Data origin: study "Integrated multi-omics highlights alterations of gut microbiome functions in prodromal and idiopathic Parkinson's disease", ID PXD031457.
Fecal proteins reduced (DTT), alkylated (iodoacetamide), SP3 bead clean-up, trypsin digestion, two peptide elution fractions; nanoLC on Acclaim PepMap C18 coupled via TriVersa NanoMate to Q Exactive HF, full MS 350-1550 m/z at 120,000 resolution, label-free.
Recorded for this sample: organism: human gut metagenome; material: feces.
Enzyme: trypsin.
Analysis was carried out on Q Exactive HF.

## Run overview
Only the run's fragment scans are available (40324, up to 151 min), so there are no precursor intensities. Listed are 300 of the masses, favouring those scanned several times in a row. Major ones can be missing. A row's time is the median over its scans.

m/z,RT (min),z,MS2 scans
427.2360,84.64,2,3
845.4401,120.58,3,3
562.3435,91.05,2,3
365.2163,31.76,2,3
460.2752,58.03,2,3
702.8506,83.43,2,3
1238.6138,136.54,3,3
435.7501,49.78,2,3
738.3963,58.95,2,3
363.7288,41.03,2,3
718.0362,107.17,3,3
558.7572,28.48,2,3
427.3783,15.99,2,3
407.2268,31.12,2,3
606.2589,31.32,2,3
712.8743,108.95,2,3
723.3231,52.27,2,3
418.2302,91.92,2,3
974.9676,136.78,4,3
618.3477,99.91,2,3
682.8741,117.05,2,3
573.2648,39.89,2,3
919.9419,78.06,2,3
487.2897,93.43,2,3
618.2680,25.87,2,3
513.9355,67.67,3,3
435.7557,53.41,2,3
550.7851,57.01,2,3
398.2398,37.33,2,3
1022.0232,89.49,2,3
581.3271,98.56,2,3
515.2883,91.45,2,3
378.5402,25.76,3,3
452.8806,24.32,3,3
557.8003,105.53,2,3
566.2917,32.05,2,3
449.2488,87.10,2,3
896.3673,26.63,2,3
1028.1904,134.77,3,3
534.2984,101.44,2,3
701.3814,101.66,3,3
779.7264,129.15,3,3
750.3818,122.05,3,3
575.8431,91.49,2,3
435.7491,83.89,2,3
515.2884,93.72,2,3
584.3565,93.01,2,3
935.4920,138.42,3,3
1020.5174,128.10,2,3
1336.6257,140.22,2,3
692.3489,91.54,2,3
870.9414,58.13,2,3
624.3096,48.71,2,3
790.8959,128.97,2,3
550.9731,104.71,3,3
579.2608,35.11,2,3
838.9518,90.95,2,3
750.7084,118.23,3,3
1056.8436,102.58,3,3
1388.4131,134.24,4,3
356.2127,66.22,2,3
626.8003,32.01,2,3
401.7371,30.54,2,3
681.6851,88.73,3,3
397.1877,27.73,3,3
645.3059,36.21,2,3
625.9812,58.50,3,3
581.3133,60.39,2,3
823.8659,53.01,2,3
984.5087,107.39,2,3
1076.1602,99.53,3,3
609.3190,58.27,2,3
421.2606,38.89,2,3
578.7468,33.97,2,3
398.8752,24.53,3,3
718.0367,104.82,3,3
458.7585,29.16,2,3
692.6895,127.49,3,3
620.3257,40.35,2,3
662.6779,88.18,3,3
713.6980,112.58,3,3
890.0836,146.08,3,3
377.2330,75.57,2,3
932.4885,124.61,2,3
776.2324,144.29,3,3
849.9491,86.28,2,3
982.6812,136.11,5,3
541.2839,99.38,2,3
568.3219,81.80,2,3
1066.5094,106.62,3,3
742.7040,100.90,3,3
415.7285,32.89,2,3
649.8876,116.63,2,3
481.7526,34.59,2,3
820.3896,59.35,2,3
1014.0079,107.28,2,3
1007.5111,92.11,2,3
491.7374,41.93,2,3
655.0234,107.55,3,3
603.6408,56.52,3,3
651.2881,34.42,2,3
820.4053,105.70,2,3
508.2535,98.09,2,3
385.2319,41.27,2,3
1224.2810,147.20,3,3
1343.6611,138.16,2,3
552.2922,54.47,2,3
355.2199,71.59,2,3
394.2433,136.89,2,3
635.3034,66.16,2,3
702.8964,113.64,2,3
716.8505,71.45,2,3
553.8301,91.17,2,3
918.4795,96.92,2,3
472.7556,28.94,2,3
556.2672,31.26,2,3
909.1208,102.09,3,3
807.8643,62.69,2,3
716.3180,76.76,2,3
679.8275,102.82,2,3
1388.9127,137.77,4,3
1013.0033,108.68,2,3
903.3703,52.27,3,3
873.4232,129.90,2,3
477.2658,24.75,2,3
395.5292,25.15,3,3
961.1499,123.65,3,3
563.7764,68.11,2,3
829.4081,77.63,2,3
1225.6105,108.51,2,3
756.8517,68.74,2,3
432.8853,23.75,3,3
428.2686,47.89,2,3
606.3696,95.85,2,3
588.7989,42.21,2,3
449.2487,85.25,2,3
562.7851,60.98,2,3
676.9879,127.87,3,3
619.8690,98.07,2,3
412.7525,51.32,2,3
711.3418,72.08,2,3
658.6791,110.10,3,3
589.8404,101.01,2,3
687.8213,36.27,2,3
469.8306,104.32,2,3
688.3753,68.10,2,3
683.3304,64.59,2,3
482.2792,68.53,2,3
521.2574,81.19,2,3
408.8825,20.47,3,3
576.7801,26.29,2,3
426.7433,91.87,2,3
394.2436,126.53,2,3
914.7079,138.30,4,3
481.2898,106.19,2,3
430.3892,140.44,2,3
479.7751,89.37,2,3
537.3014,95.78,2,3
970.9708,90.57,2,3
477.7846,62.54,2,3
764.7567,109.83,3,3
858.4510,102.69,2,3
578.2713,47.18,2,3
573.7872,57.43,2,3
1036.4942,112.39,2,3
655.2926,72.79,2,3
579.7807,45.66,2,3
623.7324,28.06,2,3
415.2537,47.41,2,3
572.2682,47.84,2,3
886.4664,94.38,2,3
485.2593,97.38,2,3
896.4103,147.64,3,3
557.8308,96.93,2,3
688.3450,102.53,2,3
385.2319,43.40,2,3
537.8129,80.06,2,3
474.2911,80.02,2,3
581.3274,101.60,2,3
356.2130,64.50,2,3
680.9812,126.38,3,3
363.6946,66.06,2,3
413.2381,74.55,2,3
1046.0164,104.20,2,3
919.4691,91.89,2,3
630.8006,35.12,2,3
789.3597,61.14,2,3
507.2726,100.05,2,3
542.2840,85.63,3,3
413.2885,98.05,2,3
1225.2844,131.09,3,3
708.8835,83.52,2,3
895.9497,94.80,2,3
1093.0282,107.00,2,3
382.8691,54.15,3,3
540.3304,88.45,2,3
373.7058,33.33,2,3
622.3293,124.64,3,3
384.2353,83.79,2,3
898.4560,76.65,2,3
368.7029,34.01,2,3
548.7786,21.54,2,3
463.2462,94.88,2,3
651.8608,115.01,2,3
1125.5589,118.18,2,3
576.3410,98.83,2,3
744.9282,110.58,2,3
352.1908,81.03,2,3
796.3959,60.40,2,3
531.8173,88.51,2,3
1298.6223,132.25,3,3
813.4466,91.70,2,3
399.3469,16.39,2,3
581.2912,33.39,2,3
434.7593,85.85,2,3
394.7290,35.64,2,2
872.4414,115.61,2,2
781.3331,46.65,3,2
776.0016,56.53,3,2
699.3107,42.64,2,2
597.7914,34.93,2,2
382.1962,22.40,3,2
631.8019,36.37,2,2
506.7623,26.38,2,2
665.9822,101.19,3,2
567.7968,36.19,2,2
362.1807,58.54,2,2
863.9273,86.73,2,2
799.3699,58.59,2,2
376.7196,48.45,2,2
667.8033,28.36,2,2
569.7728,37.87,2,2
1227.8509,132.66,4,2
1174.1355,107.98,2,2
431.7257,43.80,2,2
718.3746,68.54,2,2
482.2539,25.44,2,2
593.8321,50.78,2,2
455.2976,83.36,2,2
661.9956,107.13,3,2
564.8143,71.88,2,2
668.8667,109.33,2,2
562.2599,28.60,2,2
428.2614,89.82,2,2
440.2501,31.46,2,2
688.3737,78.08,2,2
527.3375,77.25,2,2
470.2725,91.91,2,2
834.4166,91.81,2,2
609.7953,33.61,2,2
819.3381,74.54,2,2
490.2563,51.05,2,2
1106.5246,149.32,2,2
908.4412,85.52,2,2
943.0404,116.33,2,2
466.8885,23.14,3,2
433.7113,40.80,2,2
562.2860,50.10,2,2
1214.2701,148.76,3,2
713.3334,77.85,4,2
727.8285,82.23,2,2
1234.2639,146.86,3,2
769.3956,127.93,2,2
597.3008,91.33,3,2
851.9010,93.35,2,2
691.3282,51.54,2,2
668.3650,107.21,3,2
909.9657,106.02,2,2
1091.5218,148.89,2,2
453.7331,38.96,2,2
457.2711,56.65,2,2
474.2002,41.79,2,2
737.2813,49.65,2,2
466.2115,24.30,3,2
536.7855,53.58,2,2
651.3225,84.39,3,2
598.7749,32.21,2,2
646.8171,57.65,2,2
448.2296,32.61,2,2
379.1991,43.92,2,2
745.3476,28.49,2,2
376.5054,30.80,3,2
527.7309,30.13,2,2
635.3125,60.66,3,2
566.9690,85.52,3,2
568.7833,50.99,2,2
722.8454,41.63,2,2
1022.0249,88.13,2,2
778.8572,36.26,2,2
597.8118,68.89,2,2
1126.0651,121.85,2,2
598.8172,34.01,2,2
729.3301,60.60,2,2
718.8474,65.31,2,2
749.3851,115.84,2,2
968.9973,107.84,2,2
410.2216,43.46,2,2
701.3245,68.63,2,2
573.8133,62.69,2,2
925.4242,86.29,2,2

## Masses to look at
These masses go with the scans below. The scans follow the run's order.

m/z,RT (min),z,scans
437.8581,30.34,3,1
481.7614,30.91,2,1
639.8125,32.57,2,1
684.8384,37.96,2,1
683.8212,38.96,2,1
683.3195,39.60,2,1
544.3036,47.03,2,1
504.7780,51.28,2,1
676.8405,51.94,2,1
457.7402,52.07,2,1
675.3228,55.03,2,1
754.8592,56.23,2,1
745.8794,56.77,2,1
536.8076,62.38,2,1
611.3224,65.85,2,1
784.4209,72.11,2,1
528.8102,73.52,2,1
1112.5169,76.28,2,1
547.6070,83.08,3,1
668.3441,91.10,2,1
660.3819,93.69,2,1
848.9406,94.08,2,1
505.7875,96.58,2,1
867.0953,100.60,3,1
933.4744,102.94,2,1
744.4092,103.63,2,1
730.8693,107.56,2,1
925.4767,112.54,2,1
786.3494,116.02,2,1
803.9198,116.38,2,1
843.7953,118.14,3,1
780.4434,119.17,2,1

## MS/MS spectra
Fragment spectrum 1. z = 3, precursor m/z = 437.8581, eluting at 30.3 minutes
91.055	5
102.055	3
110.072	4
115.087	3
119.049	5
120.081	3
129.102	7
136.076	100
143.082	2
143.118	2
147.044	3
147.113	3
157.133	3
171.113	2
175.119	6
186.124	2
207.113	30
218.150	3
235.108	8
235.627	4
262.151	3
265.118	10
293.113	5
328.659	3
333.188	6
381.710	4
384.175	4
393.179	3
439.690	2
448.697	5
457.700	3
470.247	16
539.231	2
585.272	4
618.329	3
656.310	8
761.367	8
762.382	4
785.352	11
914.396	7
Best hit: YAYEEADHASR [99%]
Fragment matches: 175.119 y1 +R; 262.151 y2 +S; 333.188 y3 +A; 470.247 y4 +H; 235.627 y4^2+; 585.272 y5 +D; 656.310 y6 +A; 328.659 y6^2+; 785.352 y7 +E; 393.179 y7^2+; 914.396 y8 +E; 457.700 y8^2+; 539.231 y9^2+ +Y; 235.108 b2 +YA; 384.175 y7-H2O^2+; 448.697 y8-H2O^2+; 207.113 a2; 265.118 int(YE-CO); 293.113 int(YE); 102.055 imm(E); 110.072 imm(H); 136.076 imm(Y)

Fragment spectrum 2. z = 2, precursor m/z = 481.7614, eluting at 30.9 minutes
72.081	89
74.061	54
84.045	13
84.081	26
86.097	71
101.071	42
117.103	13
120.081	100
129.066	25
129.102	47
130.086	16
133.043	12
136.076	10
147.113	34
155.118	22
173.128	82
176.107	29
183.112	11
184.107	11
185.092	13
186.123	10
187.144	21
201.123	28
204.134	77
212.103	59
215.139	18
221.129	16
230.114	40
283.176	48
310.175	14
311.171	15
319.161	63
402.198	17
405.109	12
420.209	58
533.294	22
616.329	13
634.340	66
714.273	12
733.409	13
Best hit: GATVTLTN(deam)GK [99%]
Fragment matches: 147.113 y1 +K; 204.134 y2 +G; 319.161 y3 +N(deam); 420.209 y4 +T; 533.294 y5 +L; 634.340 y6 +T; 733.409 y7 +V; 129.066 b2 +GA; 230.114 b3 +T; 129.102 y1-H2O; 130.086 y1-NH3; 186.123 y2-H2O; 402.198 y4-H2O; 616.329 y6-H2O; 212.103 b3-H2O; 311.171 b4-H2O; 101.071 a2; 173.128 int(TV-CO); 183.112 int(TV-H2O); 187.144 int(TL-CO); 201.123 int(TV); 215.139 int(TL); 72.081 imm(V); 74.061 imm(T); 84.081 imm(K-NH3); 86.097 imm(L/I)

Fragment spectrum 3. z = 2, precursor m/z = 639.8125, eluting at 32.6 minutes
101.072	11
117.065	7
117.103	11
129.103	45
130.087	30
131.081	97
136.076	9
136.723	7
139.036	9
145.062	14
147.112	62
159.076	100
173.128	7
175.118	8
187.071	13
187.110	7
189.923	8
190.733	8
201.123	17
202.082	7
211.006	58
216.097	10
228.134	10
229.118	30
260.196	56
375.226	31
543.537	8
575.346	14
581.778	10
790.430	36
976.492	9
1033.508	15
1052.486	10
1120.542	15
Best hit: SASGGESQTVDIK [99%]
Fragment matches: 147.112 y1 +K; 260.196 y2 +I; 375.226 y3 +D; 575.346 y5 +TV; 790.430 y7 +SQ; 976.492 y9 +GE; 1033.508 y10 +G; 1120.542 y11 +S; 159.076 b2 +SA; 129.103 y1-H2O; 130.087 y1-NH3; 131.081 a2; 117.065 int(SG-CO); 145.062 int(SG); 173.128 int(TV-CO); 187.071 int(GE); 201.123 int(TV); 202.082 int(SGG); 216.097 int(SQ); 229.118 int(DI); 101.072 imm(Q)

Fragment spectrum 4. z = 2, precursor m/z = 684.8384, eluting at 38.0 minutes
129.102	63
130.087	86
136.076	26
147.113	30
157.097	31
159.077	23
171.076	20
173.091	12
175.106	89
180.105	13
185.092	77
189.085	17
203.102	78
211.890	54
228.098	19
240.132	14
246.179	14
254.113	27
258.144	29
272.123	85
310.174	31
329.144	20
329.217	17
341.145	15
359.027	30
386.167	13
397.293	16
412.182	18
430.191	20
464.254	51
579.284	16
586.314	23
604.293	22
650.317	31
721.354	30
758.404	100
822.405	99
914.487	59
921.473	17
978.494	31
Best hit: TTSTGVTAADAM(ox)VK [99%]
Fragment matches: 147.113 y1 +K; 246.179 y2 +V; 464.254 y4 +AM(ox); 579.284 y5 +D; 650.317 y6 +A; 721.354 y7 +A; 822.405 y8 +T; 921.473 y9 +V; 978.494 y10 +G; 203.102 b2 +TT; 129.102 y1-H2O; 130.087 y1-NH3; 329.217 y3-CH4SO; 586.314 y6-CH4SO; 758.404 y8-CH4SO; 914.487 y10-CH4SO; 185.092 b2-H2O; 272.123 b3-H2O; 430.191 b5-H2O; 175.106 a2; 157.097 int(GV); 159.077 int(TG); 171.076 int(TS-H2O); 173.091 int(TA); 189.085 int(TS); 240.132 int(TGV-H2O); 258.144 int(TGV); 329.144 int(AADA)

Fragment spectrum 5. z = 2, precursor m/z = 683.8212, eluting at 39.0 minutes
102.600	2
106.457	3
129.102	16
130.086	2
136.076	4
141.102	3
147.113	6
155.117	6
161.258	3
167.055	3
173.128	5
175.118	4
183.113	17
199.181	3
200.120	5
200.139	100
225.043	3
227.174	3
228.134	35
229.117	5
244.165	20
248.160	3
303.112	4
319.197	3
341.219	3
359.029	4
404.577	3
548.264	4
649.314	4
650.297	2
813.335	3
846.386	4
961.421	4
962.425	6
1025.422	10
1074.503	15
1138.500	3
Best hit: NIIDM(ox)NTNDATK picked at isotope +1 [99%]
Fragment matches: 147.113 y1 +K; 248.160 y2 +T; 319.197 y3 +A; 548.264 y5 +ND; 649.314 y6 +T; 1025.422 y9 +DM(ox)N; 1138.500 y10 +I; 228.134 b2 +NI; 341.219 b3 +I; 129.102 y1-H2O; 130.086 y1-NH3; 846.386 y8-CH4SO; 961.421 y9-CH4SO; 1074.503 y10-CH4SO; 200.139 a2; 199.181 int(II-CO); 227.174 int(II); 229.117 int(ID); 962.425 y9-CH4SO isotope

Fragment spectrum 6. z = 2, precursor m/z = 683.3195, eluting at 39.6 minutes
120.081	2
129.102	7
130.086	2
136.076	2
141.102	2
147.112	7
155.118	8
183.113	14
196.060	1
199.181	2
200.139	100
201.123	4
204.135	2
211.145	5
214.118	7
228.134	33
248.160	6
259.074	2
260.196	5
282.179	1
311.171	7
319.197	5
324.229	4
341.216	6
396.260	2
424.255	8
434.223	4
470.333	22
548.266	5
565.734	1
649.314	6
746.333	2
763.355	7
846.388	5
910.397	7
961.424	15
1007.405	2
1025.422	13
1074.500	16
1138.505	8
Best hit: NIIDM(ox)NTNDATK [99%]
Fragment matches: 147.112 y1 +K; 248.160 y2 +T; 319.197 y3 +A; 434.223 y4 +D; 548.266 y5 +N; 649.314 y6 +T; 763.355 y7 +N; 910.397 y8 +M(ox); 1025.422 y9 +D; 1138.505 y10 +I; 228.134 b2 +NI; 341.216 b3 +I; 129.102 y1-H2O; 130.086 y1-NH3; 746.333 y7-NH3; 846.388 y8-CH4SO; 961.424 y9-CH4SO; 1007.405 y9-H2O; 1074.500 y10-CH4SO; 200.139 a2

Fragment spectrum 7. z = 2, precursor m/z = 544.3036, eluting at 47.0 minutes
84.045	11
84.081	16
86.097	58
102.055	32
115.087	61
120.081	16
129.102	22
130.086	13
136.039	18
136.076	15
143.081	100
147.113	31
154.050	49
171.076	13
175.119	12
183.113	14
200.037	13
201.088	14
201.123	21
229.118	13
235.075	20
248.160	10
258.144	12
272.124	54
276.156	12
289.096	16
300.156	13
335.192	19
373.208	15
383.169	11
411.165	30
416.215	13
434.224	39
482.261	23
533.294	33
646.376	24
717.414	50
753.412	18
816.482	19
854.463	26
Best hit: AAEVALVGTEK [99%]
Fragment matches: 147.113 y1 +K; 276.156 y2 +E; 434.224 y4 +GT; 533.294 y5 +V; 646.376 y6 +L; 717.414 y7 +A; 816.482 y8 +V; 143.081 b2 +AA; 272.124 b3 +E; 129.102 y1-H2O; 130.086 y1-NH3; 258.144 y2-H2O; 416.215 y4-H2O; 115.087 a2; 201.088 int(AE); 201.123 int(EV-CO); 229.118 int(EV); 300.156 int(AEV); 84.045 imm(E-H2O); 84.081 imm(K-NH3); 86.097 imm(L/I); 102.055 imm(E)

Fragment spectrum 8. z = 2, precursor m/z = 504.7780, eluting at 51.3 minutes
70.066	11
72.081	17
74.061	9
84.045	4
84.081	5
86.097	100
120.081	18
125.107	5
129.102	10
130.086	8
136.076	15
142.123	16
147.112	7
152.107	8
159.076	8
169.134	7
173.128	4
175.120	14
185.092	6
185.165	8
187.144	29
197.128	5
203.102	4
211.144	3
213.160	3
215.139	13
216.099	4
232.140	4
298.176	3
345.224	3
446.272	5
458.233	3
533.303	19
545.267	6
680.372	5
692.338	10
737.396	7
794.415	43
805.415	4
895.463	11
Best hit: LTGGFSTAVR [99%]
Fragment matches: 175.120 y1 +R; 345.224 y3 +AV; 446.272 y4 +T; 533.303 y5 +S; 680.372 y6 +F; 737.396 y7 +G; 794.415 y8 +G; 895.463 y9 +T; 215.139 b2 +LT; 197.128 b2-H2O; 545.267 b6-H2O; 187.144 a2; 159.076 int(TG); 216.099 int(TGG); 72.081 imm(V); 74.061 imm(T); 86.097 imm(L/I); 120.081 imm(F)

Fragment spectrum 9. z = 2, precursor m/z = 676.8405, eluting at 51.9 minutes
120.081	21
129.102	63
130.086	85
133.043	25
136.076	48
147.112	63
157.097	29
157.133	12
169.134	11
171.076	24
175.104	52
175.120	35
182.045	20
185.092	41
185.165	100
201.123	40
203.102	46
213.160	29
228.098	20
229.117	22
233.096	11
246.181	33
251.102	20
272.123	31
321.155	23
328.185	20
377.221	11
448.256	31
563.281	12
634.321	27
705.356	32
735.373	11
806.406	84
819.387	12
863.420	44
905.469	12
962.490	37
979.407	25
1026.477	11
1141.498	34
Against scan 4, the neutral mass is about 16.00 Da lighter. The peaks in common include that scan's b2, y1 and y2. Moved by the same mass: that scan's y4 to 448.256, y5 to 563.281, y6 to 634.321, y7 to 705.356, y8 to 806.406.
Best hit: TTSTGVTAADAMVK [99%]
Fragment matches: 147.112 y1 +K; 246.181 y2 +V; 377.221 y3 +M; 448.256 y4 +A; 563.281 y5 +D; 634.321 y6 +A; 705.356 y7 +A; 806.406 y8 +T; 905.469 y9 +V; 962.490 y10 +G; 203.102 b2 +TT; 129.102 y1-H2O; 130.086 y1-NH3; 185.092 b2-H2O; 272.123 b3-H2O; 175.104 a2; 157.097 int(GV); 201.123 int(VT)

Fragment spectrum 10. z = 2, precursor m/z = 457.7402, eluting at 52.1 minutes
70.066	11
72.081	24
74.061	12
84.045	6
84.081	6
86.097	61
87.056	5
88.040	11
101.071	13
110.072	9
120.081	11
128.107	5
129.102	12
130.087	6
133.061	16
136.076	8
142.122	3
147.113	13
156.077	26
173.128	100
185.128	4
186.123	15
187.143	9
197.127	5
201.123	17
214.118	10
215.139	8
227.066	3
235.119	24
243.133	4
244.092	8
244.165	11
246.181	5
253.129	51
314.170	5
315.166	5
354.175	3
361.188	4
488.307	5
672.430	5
Best hit: TVNVFTPH [99%]
Fragment matches: 156.077 y1 +H; 253.129 y2 +P; 354.175 y3 +T; 201.123 b2 +TV; 315.166 b3 +N; 235.119 y2-H2O; 74.061 a1; 173.128 a2; 186.123 int(VN-CO); 214.118 int(VN); 361.188 int(NVF); 70.066 imm(P); 72.081 imm(V); 87.056 imm(N); 110.072 imm(H); 120.081 imm(F)

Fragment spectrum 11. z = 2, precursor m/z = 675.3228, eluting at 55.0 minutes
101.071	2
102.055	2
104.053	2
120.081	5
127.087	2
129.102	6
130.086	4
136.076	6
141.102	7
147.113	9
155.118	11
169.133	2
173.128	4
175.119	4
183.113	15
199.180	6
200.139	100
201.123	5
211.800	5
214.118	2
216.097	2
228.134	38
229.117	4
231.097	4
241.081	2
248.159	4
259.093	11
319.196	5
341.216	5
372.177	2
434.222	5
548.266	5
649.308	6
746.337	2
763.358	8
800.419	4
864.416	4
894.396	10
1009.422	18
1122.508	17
Relative to scan 6, the neutral mass is about 15.99 Da lighter. The peaks in common include that scan's b3, y1, y2, y3, y4, y5, y6 and y7. Moved by the same mass: that scan's y8 to 894.396, y9 to 1009.422, y10 to 1122.508.
Best hit: NIIDMNTNDATK [99%]
Fragment matches: 147.113 y1 +K; 248.159 y2 +T; 319.196 y3 +A; 434.222 y4 +D; 548.266 y5 +N; 649.308 y6 +T; 763.358 y7 +N; 894.396 y8 +M; 1009.422 y9 +D; 1122.508 y10 +I; 228.134 b2 +NI; 341.216 b3 +I; 129.102 y1-H2O; 130.086 y1-NH3; 746.337 y7-NH3; 200.139 a2; 201.123 int(ID-CO); 216.097 int(NT); 229.117 int(ID); 104.053 imm(M)

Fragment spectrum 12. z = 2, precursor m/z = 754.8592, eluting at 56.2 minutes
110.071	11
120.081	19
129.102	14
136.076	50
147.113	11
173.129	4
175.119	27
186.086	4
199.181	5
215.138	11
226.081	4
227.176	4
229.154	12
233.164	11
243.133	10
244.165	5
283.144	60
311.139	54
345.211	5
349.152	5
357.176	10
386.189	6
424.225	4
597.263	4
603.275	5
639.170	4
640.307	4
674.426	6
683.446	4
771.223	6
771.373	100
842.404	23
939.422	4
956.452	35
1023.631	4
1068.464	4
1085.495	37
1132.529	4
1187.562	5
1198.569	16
Best hit: YFIENAPAAQNDR [99%]
Fragment matches: 175.119 y1 +R; 603.275 y5; 771.373 y7 +PA; 386.189 y7^2+; 842.404 y8 +A; 956.452 y9 +N; 1085.495 y10 +E; 1198.569 y11 +I; 311.139 b2 +YF; 424.225 b3 +I; 939.422 y9-NH3; 1068.464 y10-NH3; 283.144 a2; 186.086 int(NA); 215.138 int(IE-CO); 243.133 int(IE); 357.176 int(IEN); 597.263 int(PAAQND); 120.081 imm(F); 136.076 imm(Y)

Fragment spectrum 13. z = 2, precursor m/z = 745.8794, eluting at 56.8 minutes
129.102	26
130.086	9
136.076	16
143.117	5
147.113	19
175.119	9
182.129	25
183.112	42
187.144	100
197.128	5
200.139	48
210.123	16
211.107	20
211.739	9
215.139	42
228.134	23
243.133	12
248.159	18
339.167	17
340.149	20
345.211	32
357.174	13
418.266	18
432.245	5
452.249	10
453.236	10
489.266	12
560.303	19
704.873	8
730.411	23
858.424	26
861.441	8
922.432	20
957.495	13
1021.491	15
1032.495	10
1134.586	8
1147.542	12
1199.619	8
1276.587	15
Best hit: QVELVNNM(ox)EGLTK [99%]
Fragment matches: 147.113 y1 +K; 248.159 y2 +T; 418.266 y4 +GL; 922.432 y8; 1021.491 y9 +V; 1134.586 y10 +L; 228.134 b2 +QV; 357.174 b3 +E; 129.102 y1-H2O; 130.086 y1-NH3; 858.424 y8-CH4SO; 957.495 y9-CH4SO; 1199.619 y11-CH4SO; 210.123 b2-H2O; 211.107 b2-NH3; 339.167 b3-H2O; 340.149 b3-NH3; 452.249 b4-H2O; 453.236 b4-NH3; 200.139 a2

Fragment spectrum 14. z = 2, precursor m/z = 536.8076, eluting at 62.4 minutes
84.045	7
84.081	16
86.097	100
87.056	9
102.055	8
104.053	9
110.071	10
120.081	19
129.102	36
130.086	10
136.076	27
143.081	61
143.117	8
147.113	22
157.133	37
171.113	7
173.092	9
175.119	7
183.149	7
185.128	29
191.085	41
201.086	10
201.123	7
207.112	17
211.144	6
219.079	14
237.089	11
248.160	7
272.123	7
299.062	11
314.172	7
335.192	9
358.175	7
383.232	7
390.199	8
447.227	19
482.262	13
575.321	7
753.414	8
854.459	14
Best hit: LAEALKPIM(ox)A [99%]
Fragment matches: 237.089 y2 +M(ox)A; 447.227 y4 +PI; 575.321 y5 +K; 185.128 b2 +LA; 314.172 b3 +E; 173.092 y2-CH4SO; 219.079 y2-H2O; 383.232 y4-CH4SO; 157.133 a2; 272.123 int(AEA); 358.175 int(PIM(ox)); 84.045 imm(E-H2O); 84.081 imm(K-NH3); 86.097 imm(L/I); 102.055 imm(E); 104.053 imm(M)

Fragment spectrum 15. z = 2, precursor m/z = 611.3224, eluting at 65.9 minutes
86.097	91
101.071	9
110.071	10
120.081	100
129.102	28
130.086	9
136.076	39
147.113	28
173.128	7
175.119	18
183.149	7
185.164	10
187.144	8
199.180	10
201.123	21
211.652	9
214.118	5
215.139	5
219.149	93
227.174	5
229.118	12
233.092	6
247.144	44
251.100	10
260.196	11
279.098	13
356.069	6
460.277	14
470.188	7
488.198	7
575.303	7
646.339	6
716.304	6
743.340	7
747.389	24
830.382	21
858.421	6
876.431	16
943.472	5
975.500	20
Best hit: FVVETADAEIK [99%]
Fragment matches: 147.113 y1 +K; 260.196 y2 +I; 460.277 y4 +AE; 575.303 y5 +D; 646.339 y6 +A; 747.389 y7 +T; 876.431 y8 +E; 975.500 y9 +V; 247.144 b2 +FV; 129.102 y1-H2O; 130.086 y1-NH3; 858.421 y8-H2O; 219.149 a2; 201.123 int(VE-CO); 229.118 int(VE); 86.097 imm(L/I); 120.081 imm(F)

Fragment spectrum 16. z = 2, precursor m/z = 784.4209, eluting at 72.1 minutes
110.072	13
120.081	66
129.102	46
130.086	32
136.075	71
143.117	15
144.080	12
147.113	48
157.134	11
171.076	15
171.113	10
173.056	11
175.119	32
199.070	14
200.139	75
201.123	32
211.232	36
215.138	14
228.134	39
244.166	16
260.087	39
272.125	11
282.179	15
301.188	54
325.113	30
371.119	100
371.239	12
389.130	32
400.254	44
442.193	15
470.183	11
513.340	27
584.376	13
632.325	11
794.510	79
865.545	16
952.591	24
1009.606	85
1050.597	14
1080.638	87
Best hit: ESGDVAGSAPIAIVGPK [99%]
Fragment matches: 147.113 y1 +K; 244.166 y2 +P; 301.188 y3 +G; 400.254 y4 +V; 513.340 y5 +I; 584.376 y6 +A; 794.510 y8 +PI; 865.545 y9 +A; 952.591 y10 +S; 1009.606 y11 +G; 1080.638 y12 +A; 389.130 b4; 129.102 y1-H2O; 130.086 y1-NH3; 199.070 b2-H2O; 371.119 b4-H2O; 470.183 b5-H2O; 143.117 int(VA-CO); 171.113 int(VA); 173.056 int(GD); 228.134 int(VAG); 260.087 int(SGD); 272.125 int(GDV); 282.179 int(API)

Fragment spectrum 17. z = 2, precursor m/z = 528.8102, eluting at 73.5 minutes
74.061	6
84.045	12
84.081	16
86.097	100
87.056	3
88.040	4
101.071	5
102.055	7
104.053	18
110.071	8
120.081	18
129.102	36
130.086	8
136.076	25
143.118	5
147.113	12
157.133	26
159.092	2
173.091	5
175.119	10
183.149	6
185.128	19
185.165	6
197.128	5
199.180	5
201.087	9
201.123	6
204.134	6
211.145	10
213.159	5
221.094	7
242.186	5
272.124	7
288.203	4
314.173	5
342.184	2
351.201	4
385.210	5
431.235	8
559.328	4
Against scan 14, this peptide measures about 15.99 Da lighter. Recurring here: that scan's b2 and b3. Moved by the same mass: scan 14's y2 to 221.094, y4 to 431.235, y5 to 559.328.
Best hit: LAEALKPIMA [99%]
Fragment matches: 221.094 y2 +MA; 431.235 y4 +PI; 559.328 y5 +K; 185.128 b2 +LA; 314.173 b3 +E; 385.210 b4 +A; 157.133 a2; 173.091 int(AE-CO); 183.149 int(PI-CO); 201.087 int(AE); 211.145 int(PI); 242.186 int(LK); 272.124 int(AEA); 342.184 int(PIM); 84.045 imm(E-H2O); 84.081 imm(K-NH3); 86.097 imm(L/I); 102.055 imm(E); 104.053 imm(M)

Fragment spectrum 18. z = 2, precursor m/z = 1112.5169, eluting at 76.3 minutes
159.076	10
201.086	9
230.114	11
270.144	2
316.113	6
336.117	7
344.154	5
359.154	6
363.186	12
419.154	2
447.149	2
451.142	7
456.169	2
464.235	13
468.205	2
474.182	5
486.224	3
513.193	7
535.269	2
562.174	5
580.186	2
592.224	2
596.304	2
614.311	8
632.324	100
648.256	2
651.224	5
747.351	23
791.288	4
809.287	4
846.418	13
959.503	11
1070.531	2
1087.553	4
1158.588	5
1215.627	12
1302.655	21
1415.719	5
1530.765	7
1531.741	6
Best hit: SAAEDGYDISGAQIVDPATSEK [99%]
Fragment matches: 363.186 y3 +SEK; 464.235 y4 +T; 535.269 y5 +A; 632.324 y6 +P; 747.351 y7 +D; 846.418 y8 +V; 959.503 y9 +I; 1087.553 y10 +Q; 1158.588 y11 +A; 1215.627 y12 +G; 1302.655 y13 +S; 1415.719 y14 +I; 1530.765 y15 +D; 159.076 b2 +SA; 230.114 b3 +A; 359.154 b4 +E; 474.182 b5 +D; 809.287 b8 +GYD; 614.311 y6-H2O; 1070.531 y10-NH3; 456.169 b5-H2O; 513.193 b6-H2O; 791.288 b8-H2O; 201.086 int(AE); 270.144 int(PAT); 316.113 int(AED); 336.117 int(DGY); 344.154 int(SGAQ); 451.142 int(DGYD); 486.224 int(PATSE)

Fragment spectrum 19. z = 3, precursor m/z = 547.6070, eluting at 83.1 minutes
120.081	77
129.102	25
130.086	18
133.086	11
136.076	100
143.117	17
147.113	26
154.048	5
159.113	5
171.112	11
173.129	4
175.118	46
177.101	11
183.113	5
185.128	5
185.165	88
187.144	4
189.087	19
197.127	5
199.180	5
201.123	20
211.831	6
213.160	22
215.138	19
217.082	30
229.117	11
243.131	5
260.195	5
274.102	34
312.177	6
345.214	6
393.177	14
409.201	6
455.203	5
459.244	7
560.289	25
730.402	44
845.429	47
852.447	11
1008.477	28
Best hit: no reliable match

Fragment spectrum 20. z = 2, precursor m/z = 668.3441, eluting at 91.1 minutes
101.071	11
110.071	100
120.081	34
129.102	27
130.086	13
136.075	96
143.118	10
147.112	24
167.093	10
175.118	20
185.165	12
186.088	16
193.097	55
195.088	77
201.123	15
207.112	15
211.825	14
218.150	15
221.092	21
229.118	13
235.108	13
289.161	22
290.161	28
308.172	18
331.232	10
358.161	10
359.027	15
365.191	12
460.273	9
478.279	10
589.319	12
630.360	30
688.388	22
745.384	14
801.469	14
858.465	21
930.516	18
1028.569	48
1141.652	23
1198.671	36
Best hit: GYGQEIVEELAK [99%]
Fragment matches: 147.112 y1 +K; 218.150 y2 +A; 331.232 y3 +L; 460.273 y4 +E; 589.319 y5 +E; 688.388 y6 +V; 801.469 y7 +I; 930.516 y8 +E; 221.092 b2 +GY; 129.102 y1-H2O; 130.086 y1-NH3; 201.123 y2-NH3; 193.097 a2; 358.161 int(VEE); 101.071 imm(Q); 136.075 imm(Y)
Further peaks fit a co-eluting peptide: HGIGIIDIVENR (2+, m/z 668.37): 175.118 y1; 195.088 b2; 289.161 y2; 308.172 b3; 365.191 b4; 478.279 b5; 630.360 y5; 745.384 y6; 858.465 y7; 1028.569 y9; 1141.652 y10; 1198.671 y11

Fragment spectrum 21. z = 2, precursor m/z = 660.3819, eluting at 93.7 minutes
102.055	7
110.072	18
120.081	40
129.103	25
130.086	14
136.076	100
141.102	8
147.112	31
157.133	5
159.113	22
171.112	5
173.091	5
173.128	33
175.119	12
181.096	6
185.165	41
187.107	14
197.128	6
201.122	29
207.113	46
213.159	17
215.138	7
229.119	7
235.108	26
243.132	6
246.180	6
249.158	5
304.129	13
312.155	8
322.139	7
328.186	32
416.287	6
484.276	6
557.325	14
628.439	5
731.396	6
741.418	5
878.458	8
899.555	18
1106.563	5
Best hit: YASVGDVIVVAVK [99%]
Fragment matches: 147.112 y1 +K; 246.180 y2 +V; 416.287 y4 +VA; 628.439 y6 +IV; 899.555 y9 +GDV; 235.108 b2 +YA; 322.139 b3 +S; 129.103 y1-H2O; 130.086 y1-NH3; 304.129 b3-H2O; 207.113 a2; 159.113 int(SV-CO); 171.112 int(VA); 185.165 int(VI-CO); 187.107 int(SV); 213.159 int(VI); 328.186 int(DVI); 136.076 imm(Y)

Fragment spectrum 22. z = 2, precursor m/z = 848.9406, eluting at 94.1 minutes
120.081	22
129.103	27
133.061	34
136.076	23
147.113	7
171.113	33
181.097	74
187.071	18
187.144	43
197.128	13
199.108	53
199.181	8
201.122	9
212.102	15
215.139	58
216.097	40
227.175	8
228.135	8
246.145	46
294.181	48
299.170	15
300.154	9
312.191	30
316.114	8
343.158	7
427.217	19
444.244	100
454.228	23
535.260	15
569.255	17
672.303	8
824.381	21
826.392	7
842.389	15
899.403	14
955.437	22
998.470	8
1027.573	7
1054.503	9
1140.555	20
Best hit: EALGEENVGVAALPTIN [90%]
Fragment matches: 133.061 y1 +N; 246.145 y2 +I; 444.244 y4 +PT; 842.389 b8; 899.403 b9 +G; 998.470 b10 +V; 1140.555 b12 +AA; 228.135 y2-H2O; 427.217 y4-NH3; 824.381 b8-H2O; 294.181 int(LPT-H2O); 299.170 int(GVAA); 300.154 int(LGE); 312.191 int(LPT); 316.114 int(GEE); 343.158 int(ENV)

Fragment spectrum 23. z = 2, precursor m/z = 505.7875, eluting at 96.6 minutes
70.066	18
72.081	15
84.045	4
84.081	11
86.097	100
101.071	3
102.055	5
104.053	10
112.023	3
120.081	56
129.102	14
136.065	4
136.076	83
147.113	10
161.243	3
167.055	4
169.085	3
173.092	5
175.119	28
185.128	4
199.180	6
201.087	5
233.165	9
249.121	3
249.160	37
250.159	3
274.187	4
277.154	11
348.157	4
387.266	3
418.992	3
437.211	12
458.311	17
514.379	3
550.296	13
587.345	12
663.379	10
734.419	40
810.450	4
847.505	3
Best hit: YLFEALVR [99%]
Fragment matches: 175.119 y1 +R; 274.187 y2 +V; 387.266 y3 +L; 458.311 y4 +A; 587.345 y5 +E; 734.419 y6 +F; 847.505 y7 +L; 277.154 b2 +YL; 249.160 a2; 173.092 int(EA-CO); 185.128 int(AL); 201.087 int(EA); 348.157 int(FEA); 72.081 imm(V); 84.045 imm(E-H2O); 86.097 imm(L/I); 102.055 imm(E); 120.081 imm(F); 136.076 imm(Y); 250.159 a2 isotope

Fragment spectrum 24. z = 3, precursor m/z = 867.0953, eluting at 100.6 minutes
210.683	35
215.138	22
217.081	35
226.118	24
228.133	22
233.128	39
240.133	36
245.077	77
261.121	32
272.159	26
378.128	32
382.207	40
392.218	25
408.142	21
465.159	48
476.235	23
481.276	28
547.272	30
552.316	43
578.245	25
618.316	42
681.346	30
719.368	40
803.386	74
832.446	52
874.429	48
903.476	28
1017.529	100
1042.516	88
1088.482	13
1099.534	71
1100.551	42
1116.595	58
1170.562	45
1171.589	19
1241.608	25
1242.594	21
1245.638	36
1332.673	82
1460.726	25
Best hit: DEYGIEPAAAAVAVAAGPAAGGAAAAEEK picked at isotope +1 [99%]
Fragment matches: 476.235 y4; 547.272 y5 +A; 618.316 y6 +A; 803.386 y9 +GGA; 874.429 y10 +A; 1042.516 y12 +PA; 1099.534 y13 +G; 1170.562 y14 +A; 1241.608 y15 +A; 245.077 b2 +DE; 408.142 b3 +Y; 465.159 b4 +G; 578.245 b5 +I; 1088.482 b11; 217.081 a2; 226.118 int(AGP); 240.133 int(PAA); 382.207 int(PAAAA); 481.276 int(PAAAAV); 1100.551 y13 isotope; 1242.594 y15 isotope

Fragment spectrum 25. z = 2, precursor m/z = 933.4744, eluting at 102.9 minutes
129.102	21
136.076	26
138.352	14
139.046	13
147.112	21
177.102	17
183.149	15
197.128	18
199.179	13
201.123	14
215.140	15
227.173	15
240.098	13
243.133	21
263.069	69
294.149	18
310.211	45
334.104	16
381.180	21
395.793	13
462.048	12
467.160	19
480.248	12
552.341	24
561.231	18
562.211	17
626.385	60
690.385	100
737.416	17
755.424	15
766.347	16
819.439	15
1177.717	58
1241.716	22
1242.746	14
Best hit: GFM(ox)DASPVLLEPIVSM(ox)K [99%]
Fragment matches: 147.112 y1 +K; 294.149 y2 +M(ox); 381.180 y3 +S; 480.248 y4 +V; 690.385 y6 +PI; 1241.716 y11; 467.160 b4; 129.102 y1-H2O; 626.385 y6-CH4SO; 755.424 y7-CH4SO; 1177.717 y11-CH4SO; 561.231 b6-CH4SO; 177.102 a2; 310.211 int(PVL); 334.104 int(M(ox)DA); 552.341 int(PVLLE)

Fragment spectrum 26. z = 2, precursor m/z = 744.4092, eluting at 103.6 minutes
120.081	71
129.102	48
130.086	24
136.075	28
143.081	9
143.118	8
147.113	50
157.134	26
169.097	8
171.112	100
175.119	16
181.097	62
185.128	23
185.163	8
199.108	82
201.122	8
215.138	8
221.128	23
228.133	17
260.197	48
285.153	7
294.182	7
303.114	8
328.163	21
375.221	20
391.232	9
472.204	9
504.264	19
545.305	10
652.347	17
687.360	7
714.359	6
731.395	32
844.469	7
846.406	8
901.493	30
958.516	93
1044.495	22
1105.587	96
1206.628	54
Best hit: IAPTFGGINLEDIK [99%]
Fragment matches: 147.113 y1 +K; 260.197 y2 +I; 375.221 y3 +D; 504.264 y4 +E; 731.395 y6 +NL; 844.469 y7 +I; 901.493 y8 +G; 958.516 y9 +G; 1105.587 y10 +F; 1206.628 y11 +T; 652.347 y12^2+ +P; 185.128 b2 +IA; 129.102 y1-H2O; 130.086 y1-NH3; 714.359 y6-NH3; 157.134 a2; 143.118 int(GI-CO); 169.097 int(AP); 171.112 int(GI); 181.097 int(PT-H2O); 199.108 int(PT); 228.133 int(IN); 285.153 int(GIN); 472.204 int(NLED); 120.081 imm(F)

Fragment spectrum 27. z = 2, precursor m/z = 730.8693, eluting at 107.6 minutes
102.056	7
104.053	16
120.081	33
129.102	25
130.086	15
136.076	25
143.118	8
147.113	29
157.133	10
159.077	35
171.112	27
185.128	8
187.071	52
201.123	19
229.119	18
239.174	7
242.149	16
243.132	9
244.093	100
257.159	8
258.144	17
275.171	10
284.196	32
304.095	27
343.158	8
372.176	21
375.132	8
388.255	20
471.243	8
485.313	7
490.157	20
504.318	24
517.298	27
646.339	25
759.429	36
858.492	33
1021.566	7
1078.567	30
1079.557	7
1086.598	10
Best hit: DAGMDIVIEELQK [99%]
Fragment matches: 147.113 y1 +K; 275.171 y2 +Q; 388.255 y3 +L; 517.298 y4 +E; 646.339 y5 +E; 759.429 y6 +I; 858.492 y7 +V; 1086.598 y9 +DI; 187.071 b2 +DA; 244.093 b3 +G; 375.132 b4 +M; 490.157 b5 +D; 129.102 y1-H2O; 130.086 y1-NH3; 257.159 y2-H2O; 258.144 y2-NH3; 159.077 a2; 201.123 int(DI-CO); 229.119 int(DI); 242.149 int(LQ); 243.132 int(IE); 304.095 int(GMD); 372.176 int(IEE); 471.243 int(VIEE); 102.056 imm(E); 104.053 imm(M)

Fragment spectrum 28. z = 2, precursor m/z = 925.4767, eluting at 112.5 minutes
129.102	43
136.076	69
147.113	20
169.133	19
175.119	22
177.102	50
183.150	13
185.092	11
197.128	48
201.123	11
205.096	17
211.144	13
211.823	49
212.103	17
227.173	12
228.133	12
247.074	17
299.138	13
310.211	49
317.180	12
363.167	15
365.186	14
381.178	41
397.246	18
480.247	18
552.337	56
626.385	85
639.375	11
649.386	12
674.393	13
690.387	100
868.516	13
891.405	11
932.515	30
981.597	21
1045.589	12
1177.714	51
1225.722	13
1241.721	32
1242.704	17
Compared with scan 25, the neutral mass is about 16.00 Da lighter. The peaks in common include scan 25's y1, y3, y4, y6 and y11.
Best hit: GFMDASPVLLEPIVSM(ox)K [99%]
Fragment matches: 147.113 y1 +K; 381.178 y3 +SM(ox); 480.247 y4 +V; 690.387 y6 +PI; 932.515 y8 +LE; 1045.589 y9 +L; 1241.721 y11 +PV; 205.096 b2 +GF; 129.102 y1-H2O; 317.180 y3-CH4SO; 363.167 y3-H2O; 626.385 y6-CH4SO; 868.516 y8-CH4SO; 981.597 y9-CH4SO; 1177.714 y11-CH4SO; 177.102 a2; 310.211 int(PVL); 397.246 int(SPVL); 552.337 int(PVLLE); 649.386 int(PVLLEP); 1242.704 y11 isotope

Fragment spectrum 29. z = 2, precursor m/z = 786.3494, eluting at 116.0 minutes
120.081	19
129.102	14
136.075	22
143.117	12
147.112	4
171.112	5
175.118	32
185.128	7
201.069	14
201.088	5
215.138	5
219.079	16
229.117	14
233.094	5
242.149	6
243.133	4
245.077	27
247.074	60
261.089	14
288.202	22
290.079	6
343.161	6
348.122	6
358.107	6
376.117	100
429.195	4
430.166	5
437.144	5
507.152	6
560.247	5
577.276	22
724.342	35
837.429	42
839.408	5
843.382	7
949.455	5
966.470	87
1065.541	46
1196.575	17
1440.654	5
Best hit: MDEMVELFC(cam)ELR [99%]
Fragment matches: 175.118 y1 +R; 288.202 y2 +L; 577.276 y4 +C(cam)E; 724.342 y5 +F; 837.429 y6 +L; 966.470 y7 +E; 1065.541 y8 +V; 1196.575 y9 +M; 1440.654 y11 +DE; 247.074 b2 +MD; 376.117 b3 +E; 507.152 b4 +M; 560.247 y4-NH3; 949.455 y7-NH3; 358.107 b3-H2O; 219.079 a2; 348.122 a3; 215.138 int(EL-CO); 229.117 int(VE); 233.094 int(EM-CO); 243.133 int(EL); 245.077 int(DE); 261.089 int(EM); 290.079 int(C(cam)E); 437.144 int(FC(cam)E); 120.081 imm(F)

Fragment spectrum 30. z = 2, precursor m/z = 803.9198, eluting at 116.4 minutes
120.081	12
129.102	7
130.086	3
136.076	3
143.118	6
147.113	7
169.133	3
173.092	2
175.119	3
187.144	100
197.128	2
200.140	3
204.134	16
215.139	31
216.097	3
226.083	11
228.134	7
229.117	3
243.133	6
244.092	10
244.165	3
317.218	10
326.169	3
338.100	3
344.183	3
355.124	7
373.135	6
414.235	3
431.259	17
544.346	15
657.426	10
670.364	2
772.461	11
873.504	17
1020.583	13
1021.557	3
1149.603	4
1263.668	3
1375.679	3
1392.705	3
Best hit: TLENEFTDILNLGK [99%]
Fragment matches: 147.113 y1 +K; 204.134 y2 +G; 317.218 y3 +L; 431.259 y4 +N; 544.346 y5 +L; 657.426 y6 +I; 772.461 y7 +D; 873.504 y8 +T; 1020.583 y9 +F; 1149.603 y10 +E; 1263.668 y11 +N; 1392.705 y12 +E; 215.139 b2 +TL; 344.183 b3 +E; 129.102 y1-H2O; 130.086 y1-NH3; 414.235 y4-NH3; 1375.679 y12-NH3; 197.128 b2-H2O; 326.169 b3-H2O; 187.144 a2; 200.140 int(LN-CO); 216.097 int(EN-CO); 226.083 int(EN-H2O); 228.134 int(LN); 229.117 int(DI); 243.133 int(LE); 244.092 int(EN); 355.124 int(ENE-H2O); 373.135 int(ENE); 120.081 imm(F)

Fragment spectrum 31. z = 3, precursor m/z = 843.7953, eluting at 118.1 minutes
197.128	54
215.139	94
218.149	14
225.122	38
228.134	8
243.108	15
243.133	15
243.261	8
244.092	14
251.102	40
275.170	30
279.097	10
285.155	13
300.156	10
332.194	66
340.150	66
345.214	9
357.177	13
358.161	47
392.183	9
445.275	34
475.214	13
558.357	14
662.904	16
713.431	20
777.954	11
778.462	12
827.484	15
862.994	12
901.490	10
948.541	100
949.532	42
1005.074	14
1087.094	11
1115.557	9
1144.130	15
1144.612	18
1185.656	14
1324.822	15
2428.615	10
Best hit: EIEVMGKALSNPERPFVAILGGAK picked at isotope +3 [70%] / EIEVMGKALSN(deam)PERPFVAILGGAK picked at isotope +2 [20%]
A deamidated peptide is hard to tell from a heavier isotope of the unmodified one.
Fragment matches under the best match: 218.149 y2 +AK; 275.170 y3 +G; 332.194 y4 +G; 445.275 y5 +L; 558.357 y6 +I; 243.133 b2 +EI; 225.122 b2-H2O; 215.139 a2; 228.134 int(LGG)

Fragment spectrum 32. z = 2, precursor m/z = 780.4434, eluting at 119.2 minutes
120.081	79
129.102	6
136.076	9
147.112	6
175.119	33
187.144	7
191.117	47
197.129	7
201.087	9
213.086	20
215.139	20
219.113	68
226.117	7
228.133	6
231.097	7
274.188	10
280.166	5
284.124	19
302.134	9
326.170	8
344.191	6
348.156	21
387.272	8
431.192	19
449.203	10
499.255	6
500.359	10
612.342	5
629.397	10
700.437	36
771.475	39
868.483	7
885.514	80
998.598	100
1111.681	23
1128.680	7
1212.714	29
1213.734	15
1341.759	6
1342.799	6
Best hit: FAETLLNAAELIVR [99%]
Fragment matches: 175.119 y1 +R; 274.188 y2 +V; 387.272 y3 +I; 500.359 y4 +L; 629.397 y5 +E; 700.437 y6 +A; 771.475 y7 +A; 885.514 y8 +N; 998.598 y9 +L; 1111.681 y10 +L; 219.113 b2 +FA; 348.156 b3 +E; 449.203 b4 +T; 868.483 y8-NH3; 431.192 b4-H2O; 191.117 a2; 187.144 int(TL-CO); 197.129 int(TL-H2O); 201.087 int(AE); 213.086 int(ET-H2O); 215.139 int(TL); 228.133 int(LN); 231.097 int(ET); 284.124 int(AET-H2O); 302.134 int(AET); 120.081 imm(F)

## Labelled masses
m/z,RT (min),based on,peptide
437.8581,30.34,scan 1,YAYEEADHASR
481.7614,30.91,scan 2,GATVTLTN(deam)GK
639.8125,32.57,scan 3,SASGGESQTVDIK
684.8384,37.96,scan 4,TTSTGVTAADAM(ox)VK
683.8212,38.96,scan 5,NIIDM(ox)NTNDATK picked at isotope +1
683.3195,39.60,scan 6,NIIDM(ox)NTNDATK
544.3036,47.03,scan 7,AAEVALVGTEK
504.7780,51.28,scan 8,LTGGFSTAVR
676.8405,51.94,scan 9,TTSTGVTAADAMVK
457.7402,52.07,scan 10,TVNVFTPH
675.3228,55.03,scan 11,NIIDMNTNDATK
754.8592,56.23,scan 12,YFIENAPAAQNDR
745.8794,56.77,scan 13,QVELVNNM(ox)EGLTK
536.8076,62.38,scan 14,LAEALKPIM(ox)A
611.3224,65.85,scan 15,FVVETADAEIK
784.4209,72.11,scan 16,ESGDVAGSAPIAIVGPK
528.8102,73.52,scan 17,LAEALKPIMA
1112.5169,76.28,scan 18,SAAEDGYDISGAQIVDPATSEK
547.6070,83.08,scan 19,not assigned
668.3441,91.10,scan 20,GYGQEIVEELAK
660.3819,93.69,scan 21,YASVGDVIVVAVK
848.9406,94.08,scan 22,EALGEENVGVAALPTIN
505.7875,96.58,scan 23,YLFEALVR
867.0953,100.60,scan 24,DEYGIEPAAAAVAVAAGPAAGGAAAAEEK picked at isotope +1
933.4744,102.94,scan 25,GFM(ox)DASPVLLEPIVSM(ox)K
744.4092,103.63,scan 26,IAPTFGGINLEDIK
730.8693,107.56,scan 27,DAGMDIVIEELQK
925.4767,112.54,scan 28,GFMDASPVLLEPIVSM(ox)K
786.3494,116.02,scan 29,MDEMVELFC(cam)ELR
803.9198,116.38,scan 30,TLENEFTDILNLGK
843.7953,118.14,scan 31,EIEVMGKALSNPERPFVAILGGAK picked at isotope +3 (uncertain)
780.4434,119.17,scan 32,FAETLLNAAELIVR